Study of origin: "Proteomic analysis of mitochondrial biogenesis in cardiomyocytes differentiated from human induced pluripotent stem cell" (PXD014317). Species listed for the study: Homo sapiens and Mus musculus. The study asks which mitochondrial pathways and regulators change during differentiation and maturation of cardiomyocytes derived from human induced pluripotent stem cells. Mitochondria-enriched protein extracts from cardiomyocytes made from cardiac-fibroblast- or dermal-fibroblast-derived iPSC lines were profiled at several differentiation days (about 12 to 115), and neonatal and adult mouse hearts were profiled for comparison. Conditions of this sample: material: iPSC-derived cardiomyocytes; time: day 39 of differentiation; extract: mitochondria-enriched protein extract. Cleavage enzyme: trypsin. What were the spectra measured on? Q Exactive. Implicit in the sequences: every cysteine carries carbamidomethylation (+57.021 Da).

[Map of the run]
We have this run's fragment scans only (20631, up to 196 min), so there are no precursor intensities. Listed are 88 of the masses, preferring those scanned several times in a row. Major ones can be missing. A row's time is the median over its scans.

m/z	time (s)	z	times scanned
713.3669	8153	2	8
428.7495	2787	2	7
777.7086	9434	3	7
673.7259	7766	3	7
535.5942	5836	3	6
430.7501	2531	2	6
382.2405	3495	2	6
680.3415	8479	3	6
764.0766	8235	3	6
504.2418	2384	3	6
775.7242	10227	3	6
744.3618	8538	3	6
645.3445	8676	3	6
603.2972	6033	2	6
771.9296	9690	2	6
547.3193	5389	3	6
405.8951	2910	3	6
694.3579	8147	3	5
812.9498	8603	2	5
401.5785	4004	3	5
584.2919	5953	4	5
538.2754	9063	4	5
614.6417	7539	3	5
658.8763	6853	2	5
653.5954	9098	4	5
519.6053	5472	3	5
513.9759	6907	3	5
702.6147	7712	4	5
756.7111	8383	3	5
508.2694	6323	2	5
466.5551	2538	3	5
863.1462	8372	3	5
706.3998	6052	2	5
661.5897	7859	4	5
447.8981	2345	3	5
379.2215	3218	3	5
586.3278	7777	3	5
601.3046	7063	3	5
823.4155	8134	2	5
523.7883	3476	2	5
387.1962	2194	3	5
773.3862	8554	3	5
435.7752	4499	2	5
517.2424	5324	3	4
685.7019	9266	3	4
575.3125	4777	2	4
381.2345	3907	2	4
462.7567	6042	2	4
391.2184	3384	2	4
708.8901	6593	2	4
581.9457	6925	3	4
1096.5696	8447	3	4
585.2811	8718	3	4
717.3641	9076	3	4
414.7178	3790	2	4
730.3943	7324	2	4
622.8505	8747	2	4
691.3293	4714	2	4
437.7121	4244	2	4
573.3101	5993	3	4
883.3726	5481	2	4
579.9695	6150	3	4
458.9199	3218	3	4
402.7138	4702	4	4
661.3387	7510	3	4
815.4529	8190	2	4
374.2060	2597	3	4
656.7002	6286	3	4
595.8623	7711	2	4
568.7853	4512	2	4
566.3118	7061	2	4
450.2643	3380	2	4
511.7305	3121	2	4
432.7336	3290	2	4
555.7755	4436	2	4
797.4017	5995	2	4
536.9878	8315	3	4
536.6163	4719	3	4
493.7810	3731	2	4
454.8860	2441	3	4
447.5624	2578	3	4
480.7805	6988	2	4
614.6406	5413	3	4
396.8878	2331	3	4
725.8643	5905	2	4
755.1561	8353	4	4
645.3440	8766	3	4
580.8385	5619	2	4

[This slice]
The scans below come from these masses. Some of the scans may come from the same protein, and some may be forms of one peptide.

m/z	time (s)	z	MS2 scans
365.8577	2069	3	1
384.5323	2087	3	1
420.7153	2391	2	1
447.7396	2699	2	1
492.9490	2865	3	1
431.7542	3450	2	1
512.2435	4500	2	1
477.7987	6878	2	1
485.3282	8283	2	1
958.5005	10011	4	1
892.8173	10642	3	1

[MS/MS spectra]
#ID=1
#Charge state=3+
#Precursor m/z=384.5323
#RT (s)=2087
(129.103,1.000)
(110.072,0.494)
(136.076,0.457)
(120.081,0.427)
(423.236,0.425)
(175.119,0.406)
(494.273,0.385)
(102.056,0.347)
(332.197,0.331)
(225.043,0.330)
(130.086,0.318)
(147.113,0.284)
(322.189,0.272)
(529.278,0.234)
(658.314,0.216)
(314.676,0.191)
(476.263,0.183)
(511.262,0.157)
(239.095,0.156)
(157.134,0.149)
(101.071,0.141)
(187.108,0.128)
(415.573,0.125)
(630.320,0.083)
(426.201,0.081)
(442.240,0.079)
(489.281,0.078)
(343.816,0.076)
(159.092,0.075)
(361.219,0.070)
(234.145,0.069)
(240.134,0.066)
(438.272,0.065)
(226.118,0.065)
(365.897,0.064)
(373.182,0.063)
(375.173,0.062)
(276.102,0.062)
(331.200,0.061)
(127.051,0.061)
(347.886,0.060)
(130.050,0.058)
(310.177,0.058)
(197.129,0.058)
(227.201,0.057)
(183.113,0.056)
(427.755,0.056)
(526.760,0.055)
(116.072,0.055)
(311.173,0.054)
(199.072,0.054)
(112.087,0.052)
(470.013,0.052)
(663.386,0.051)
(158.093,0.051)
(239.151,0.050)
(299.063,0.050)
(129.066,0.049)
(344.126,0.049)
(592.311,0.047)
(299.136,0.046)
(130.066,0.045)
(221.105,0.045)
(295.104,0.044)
Assignment: VREGSEATFR
Match confidence: 99%
Assigned peaks: {"imm E": 102.06, "imm R-NH3": 112.09, "imm F": 120.08, "y1-NH3": 158.09, "y1": 175.12, "b2-NH3": 239.15, "y2": 322.19, "y3": 423.24, "b4": 442.24, "y4-H2O": 476.26, "y4": 494.27, "b5-H2O": 511.26, "y9 2+": 526.76, "b5": 529.28, "a6": 630.32, "b6": 658.31}

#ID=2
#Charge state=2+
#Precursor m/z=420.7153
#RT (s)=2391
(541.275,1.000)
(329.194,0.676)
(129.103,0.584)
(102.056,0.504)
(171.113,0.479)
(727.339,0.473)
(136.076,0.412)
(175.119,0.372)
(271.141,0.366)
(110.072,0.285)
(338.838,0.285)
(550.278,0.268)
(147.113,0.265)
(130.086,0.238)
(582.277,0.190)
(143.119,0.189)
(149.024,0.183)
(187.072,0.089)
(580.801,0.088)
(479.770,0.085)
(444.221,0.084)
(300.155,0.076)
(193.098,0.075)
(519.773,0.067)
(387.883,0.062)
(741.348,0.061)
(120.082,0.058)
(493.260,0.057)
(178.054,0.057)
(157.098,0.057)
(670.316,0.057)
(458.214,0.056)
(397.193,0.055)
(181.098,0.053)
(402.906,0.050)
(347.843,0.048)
Assignment: LGEPDGPR
Match confidence: 99%
Assigned peaks: {"imm E": 102.06, "a2": 143.12, "b2": 171.11, "y1": 175.12, "int GE": 187.07, "y5 2+": 271.14, "b3": 300.16, "y3": 329.19, "y4": 444.22, "y5": 541.28, "y6": 670.32, "y7": 727.34}

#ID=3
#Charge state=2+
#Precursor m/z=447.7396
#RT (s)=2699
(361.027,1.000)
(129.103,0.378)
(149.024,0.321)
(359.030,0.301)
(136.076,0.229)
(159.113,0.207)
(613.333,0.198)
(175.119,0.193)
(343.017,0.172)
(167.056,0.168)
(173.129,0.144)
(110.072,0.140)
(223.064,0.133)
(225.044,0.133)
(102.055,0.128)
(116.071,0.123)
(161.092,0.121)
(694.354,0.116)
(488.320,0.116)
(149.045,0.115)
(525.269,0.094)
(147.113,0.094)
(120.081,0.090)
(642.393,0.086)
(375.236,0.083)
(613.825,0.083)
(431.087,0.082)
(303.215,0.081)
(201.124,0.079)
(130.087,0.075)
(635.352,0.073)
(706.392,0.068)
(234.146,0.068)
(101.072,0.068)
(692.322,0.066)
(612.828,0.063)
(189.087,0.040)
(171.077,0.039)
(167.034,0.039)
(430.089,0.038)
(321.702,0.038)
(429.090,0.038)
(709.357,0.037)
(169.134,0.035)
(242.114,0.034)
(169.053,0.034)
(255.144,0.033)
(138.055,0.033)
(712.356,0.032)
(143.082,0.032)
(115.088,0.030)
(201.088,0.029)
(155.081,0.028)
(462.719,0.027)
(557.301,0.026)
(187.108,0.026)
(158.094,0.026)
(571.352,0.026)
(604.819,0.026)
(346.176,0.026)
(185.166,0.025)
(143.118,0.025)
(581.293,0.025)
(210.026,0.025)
Assignment: TSAM(+15.99)LTVR
Match confidence: 90%
Assigned peaks: {"y1-NH3": 158.09, "a2": 161.09, "b2-H2O": 171.08, "y1": 175.12, "b2": 189.09, "b3-H2O": 242.11, "y3": 375.24, "y4": 488.32, "y5": 635.35, "y6-CH4SO": 642.39, "y6": 706.39}

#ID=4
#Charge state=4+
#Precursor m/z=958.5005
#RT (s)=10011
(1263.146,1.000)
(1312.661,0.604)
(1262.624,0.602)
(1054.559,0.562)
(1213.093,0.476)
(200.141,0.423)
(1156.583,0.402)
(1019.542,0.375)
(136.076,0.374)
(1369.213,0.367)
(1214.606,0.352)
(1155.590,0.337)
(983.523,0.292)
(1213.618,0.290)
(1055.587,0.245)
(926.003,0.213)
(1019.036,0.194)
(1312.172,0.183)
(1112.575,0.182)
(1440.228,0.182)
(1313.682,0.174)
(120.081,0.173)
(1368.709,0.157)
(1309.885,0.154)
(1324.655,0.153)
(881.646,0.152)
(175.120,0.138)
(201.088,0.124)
Assignment: AENPLGAASAAAALVVDSDAADTASRPGTSTAALLAHLQR
Match confidence: 90%
Assigned peaks: {"y1": 175.12, "b2": 201.09, "y18 2+": 926.00, "y19 2+": 983.52, "y20 2+": 1019.04, "y20 2+ iso1": 1019.54, "y21 2+": 1054.56, "y23 2+": 1155.59, "y24 2+": 1213.09, "y25 2+": 1262.62, "y26 2+": 1312.17, "y27 2+": 1368.71, "y27 2+ iso1": 1369.21}

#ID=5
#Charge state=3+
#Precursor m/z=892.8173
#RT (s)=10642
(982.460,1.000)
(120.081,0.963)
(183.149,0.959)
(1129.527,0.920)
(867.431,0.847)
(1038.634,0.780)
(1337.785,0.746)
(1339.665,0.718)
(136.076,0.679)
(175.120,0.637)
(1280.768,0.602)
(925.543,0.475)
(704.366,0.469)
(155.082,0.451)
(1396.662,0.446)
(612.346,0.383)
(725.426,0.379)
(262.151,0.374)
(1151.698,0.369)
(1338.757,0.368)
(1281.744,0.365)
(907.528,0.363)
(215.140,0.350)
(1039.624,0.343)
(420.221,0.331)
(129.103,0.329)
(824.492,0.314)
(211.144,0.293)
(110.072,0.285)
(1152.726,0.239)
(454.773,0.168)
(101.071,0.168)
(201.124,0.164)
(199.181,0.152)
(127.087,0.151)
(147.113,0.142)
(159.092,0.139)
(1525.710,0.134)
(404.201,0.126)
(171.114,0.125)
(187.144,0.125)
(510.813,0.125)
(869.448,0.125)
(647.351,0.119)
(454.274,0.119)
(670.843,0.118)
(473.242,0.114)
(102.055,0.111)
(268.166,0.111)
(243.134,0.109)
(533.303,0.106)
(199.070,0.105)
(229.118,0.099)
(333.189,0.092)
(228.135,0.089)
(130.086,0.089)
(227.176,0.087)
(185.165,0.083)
Assignment: INRIDIVTLLEGPIFDYGNISGTR
Match confidence: 99%
Assigned peaks: {"imm E": 102.06, "imm F": 120.08, "int GP-CO": 127.09, "imm Y": 136.08, "int GP": 155.08, "y1": 175.12, "int PI-CO": 183.15, "int TL-CO": 187.14, "int LL-CO": 199.18, "int VT": 201.12, "int PI": 211.14, "int TL": 215.14, "int LL": 227.18, "b2": 228.14, "int ID": 229.12, "int LE": 243.13, "int GPI": 268.17, "y3": 333.19, "y4": 420.22, "b8-H2O 2+": 454.27, "int PIFD": 473.24, "b9-H2O 2+": 510.81, "y5": 533.30, "b5": 612.35, "y6": 647.35, "y7": 704.37, "b6": 725.43, "b7": 824.49, "y8": 867.43, "b8-H2O": 907.53, "b8": 925.54, "y9": 982.46, "b9": 1038.63, "y10": 1129.53, "b10": 1151.70, "b11": 1280.77, "b12": 1337.79, "y12": 1339.67, "y13": 1396.66, "y14": 1525.71}

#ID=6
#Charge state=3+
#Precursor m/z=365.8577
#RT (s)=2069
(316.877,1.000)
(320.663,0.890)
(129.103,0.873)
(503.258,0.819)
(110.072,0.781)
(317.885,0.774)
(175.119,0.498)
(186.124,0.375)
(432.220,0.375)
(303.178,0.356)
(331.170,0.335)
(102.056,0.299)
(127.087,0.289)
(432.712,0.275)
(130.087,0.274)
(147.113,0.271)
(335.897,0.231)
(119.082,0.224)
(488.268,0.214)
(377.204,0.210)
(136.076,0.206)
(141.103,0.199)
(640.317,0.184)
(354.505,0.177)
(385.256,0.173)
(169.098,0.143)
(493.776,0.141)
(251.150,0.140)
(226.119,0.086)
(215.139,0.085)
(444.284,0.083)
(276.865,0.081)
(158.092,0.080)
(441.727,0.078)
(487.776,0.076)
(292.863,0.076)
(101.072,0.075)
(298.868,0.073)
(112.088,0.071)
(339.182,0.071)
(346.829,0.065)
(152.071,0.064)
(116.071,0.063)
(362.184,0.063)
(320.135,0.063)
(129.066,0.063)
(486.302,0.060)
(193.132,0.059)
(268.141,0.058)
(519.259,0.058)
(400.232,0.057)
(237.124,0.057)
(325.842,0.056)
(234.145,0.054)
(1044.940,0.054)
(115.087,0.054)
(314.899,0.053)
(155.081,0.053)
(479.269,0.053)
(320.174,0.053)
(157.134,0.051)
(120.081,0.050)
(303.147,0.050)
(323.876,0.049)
Assignment: NVEIHAEGAR
Match confidence: 99%
Assigned peaks: {"imm E": 102.06, "imm H": 110.07, "imm R-NH3": 112.09, "y1-NH3": 158.09, "y1": 175.12, "a2": 186.12, "y3": 303.18, "y6 2+": 320.66, "y7 2+": 377.20, "y4": 432.22, "y8 2+": 441.73, "y5": 503.26, "y6": 640.32}

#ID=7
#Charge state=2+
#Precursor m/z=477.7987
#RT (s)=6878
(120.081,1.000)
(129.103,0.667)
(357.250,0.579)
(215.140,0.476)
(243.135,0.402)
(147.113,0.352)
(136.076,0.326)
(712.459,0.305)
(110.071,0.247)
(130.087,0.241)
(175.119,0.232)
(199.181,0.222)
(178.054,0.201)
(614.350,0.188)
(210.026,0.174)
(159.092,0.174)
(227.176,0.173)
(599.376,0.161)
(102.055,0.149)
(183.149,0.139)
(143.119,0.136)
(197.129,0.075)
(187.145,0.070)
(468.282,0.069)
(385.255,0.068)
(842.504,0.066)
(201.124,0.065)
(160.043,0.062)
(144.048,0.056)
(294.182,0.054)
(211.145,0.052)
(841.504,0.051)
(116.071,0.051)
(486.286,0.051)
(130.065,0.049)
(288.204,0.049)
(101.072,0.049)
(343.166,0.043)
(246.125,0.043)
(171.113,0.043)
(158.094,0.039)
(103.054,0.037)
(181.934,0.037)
Assignment: LEILEPLK
Match confidence: 99%
Assigned peaks: {"imm E": 102.06, "y1-H2O": 129.10, "y1-NH3": 130.09, "y1": 147.11, "a2": 215.14, "b2": 243.14, "y3": 357.25, "y4-H2O": 468.28, "y5": 599.38, "y6": 712.46, "y7": 841.50}

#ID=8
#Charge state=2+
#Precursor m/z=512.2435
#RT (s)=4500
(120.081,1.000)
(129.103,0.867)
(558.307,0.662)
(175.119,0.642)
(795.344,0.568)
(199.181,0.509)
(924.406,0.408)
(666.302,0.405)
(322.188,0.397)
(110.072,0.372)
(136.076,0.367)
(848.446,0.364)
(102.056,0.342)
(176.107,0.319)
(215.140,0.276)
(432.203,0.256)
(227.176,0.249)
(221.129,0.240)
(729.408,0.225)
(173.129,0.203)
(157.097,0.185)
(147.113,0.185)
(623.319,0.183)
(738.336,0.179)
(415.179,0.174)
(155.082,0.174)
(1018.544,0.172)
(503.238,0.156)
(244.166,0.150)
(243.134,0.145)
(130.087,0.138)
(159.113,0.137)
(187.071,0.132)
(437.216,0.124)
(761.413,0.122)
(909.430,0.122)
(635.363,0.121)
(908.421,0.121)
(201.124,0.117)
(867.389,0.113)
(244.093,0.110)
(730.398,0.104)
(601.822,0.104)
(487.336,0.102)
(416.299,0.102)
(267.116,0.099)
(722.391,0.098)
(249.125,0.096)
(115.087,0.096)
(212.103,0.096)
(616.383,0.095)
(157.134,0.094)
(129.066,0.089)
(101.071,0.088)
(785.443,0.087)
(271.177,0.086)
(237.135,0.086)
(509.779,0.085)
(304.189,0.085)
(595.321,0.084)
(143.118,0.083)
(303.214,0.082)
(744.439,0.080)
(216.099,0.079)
Assignment: VGEDSVDFR
Match confidence: 99%
Assigned peaks: {"imm E": 102.06, "imm F": 120.08, "a2": 129.10, "b2": 157.10, "y1": 175.12, "y2": 322.19, "y3": 437.22, "p-H2O 2+": 503.24, "y5": 623.32, "y6": 738.34, "y7": 867.39, "y8": 924.41}
Probable co-eluting peptide: IENELKEINTNQEALKR (4+), giving b2 243.13, y2 303.21, y3 416.30, y4 487.34, y5 616.38, y6 744.44

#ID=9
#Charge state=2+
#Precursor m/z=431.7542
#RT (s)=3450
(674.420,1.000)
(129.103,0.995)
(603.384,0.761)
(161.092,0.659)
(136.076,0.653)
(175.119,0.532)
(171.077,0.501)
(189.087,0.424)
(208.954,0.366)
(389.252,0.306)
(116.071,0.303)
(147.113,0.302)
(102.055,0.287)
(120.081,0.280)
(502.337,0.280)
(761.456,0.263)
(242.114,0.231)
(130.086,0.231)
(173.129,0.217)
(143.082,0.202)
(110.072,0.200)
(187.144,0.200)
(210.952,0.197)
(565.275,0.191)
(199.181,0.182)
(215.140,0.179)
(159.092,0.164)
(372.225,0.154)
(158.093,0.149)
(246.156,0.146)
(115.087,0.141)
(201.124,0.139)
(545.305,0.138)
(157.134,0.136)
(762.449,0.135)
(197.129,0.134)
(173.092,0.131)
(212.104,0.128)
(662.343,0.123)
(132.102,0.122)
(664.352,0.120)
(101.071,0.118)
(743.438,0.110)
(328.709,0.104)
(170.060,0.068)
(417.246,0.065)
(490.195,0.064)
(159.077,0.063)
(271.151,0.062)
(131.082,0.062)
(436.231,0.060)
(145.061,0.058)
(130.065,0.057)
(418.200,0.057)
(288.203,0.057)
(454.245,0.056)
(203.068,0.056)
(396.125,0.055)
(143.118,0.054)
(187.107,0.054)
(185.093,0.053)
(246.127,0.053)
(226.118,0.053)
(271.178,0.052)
Assignment: TSATLTIR
Match confidence: 99%
Assigned peaks: {"int SA-CO": 131.08, "y1-NH3": 158.09, "int SA": 159.08, "a2": 161.09, "b2-H2O": 171.08, "int AT": 173.09, "y1": 175.12, "int TL-CO": 187.14, "b2": 189.09, "int TL-H2O": 197.13, "int TL": 215.14, "b3-H2O": 242.11, "y2-NH3": 271.18, "y2": 288.20, "y6-H2O 2+": 328.71, "y3-NH3": 372.23, "y3": 389.25, "y4": 502.34, "y5": 603.38, "y6": 674.42, "y7-H2O": 743.44, "y7": 761.46}

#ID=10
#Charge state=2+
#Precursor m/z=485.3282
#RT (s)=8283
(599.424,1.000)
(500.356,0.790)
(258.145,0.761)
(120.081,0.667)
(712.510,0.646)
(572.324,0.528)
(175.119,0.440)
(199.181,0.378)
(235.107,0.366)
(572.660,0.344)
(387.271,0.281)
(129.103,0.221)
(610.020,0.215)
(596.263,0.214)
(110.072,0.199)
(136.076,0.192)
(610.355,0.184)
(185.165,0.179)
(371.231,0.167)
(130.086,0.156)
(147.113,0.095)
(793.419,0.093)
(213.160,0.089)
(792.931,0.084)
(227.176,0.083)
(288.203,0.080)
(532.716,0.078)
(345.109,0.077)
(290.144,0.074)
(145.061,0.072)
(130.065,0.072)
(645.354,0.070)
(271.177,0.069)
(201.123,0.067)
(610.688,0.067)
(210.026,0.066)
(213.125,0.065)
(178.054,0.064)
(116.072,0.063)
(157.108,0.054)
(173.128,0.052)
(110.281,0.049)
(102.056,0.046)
Assignment: SGLLVLVIR
Match confidence: 99%
Assigned peaks: {"b2": 145.06, "y1-H2O": 157.11, "y1": 175.12, "int LV-CO": 185.17, "int LL-CO": 199.18, "int LV": 213.16, "int LL": 227.18, "b3": 258.15, "y2-NH3": 271.18, "y2": 288.20, "b4": 371.23, "y3": 387.27, "y4": 500.36, "y5": 599.42, "y6": 712.51}

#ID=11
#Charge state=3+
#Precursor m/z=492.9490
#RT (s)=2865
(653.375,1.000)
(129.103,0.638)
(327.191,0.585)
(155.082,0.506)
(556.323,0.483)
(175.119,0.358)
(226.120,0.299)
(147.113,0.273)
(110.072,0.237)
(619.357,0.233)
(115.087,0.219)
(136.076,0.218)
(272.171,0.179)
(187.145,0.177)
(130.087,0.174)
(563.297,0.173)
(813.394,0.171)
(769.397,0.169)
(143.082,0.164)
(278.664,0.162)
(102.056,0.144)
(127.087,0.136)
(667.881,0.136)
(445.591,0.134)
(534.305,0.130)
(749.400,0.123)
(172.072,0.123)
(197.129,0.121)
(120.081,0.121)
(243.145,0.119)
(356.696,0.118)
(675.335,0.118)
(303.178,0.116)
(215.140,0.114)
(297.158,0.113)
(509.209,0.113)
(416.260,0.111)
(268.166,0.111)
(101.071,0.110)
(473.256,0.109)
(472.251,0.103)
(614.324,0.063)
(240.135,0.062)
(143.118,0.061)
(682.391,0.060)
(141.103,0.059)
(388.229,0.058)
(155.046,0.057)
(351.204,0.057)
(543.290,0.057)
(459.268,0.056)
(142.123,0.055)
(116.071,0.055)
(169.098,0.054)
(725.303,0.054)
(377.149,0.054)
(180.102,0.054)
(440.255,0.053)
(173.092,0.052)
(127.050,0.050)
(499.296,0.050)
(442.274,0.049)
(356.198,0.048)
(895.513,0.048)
Assignment: AAPGLTANKPPAAAAR
Match confidence: 99%
Assigned peaks: {"a2": 115.09, "b2": 143.08, "y1": 175.12, "int APG": 226.12, "b3": 240.14, "int PGL": 268.17, "y6 2+": 278.66, "b4": 297.16, "y7 2+": 327.19, "y4": 388.23, "int PGLTA": 440.26, "y14 3+": 445.59, "y5": 459.27, "y11 2+": 534.31, "y6": 556.32, "y13 2+": 619.36, "y7": 653.38, "y14 2+": 667.88, "y9": 895.51}

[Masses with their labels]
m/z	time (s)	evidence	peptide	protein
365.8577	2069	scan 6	NVEIHAEGAR	OBSCN
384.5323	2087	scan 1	VREGSEATFR	OBSCN
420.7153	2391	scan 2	LGEPDGPR	OBSCN
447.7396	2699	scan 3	TSAM(+15.99)LTVR	OBSCN
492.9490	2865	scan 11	AAPGLTANKPPAAAAR	OBSCN
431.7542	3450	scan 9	TSATLTIR	OBSCN
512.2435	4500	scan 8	VGEDSVDFR	OBSCN
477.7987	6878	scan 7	LEILEPLK	OBSCN
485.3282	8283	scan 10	SGLLVLVIR	OBSCN
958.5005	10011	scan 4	AENPLGAASAAAALVVDSDAADTASRPGTSTAALLAHLQR	OBSCN
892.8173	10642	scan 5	INRIDIVTLLEGPIFDYGNISGTR	ANK3

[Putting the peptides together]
- Scans 1, 2, 3, 4, 6, 7, 8, 9, 10 and 11: 10 peptides of Obscurin (OBSCN, Q5VST9). These scans cover residues 121-130, 150-157, 186-225, 699-714, 872-880, 2032-2041, 3527-3534, 3615-3622, 4432-4439 and 6162-6170 of its 7968 residues.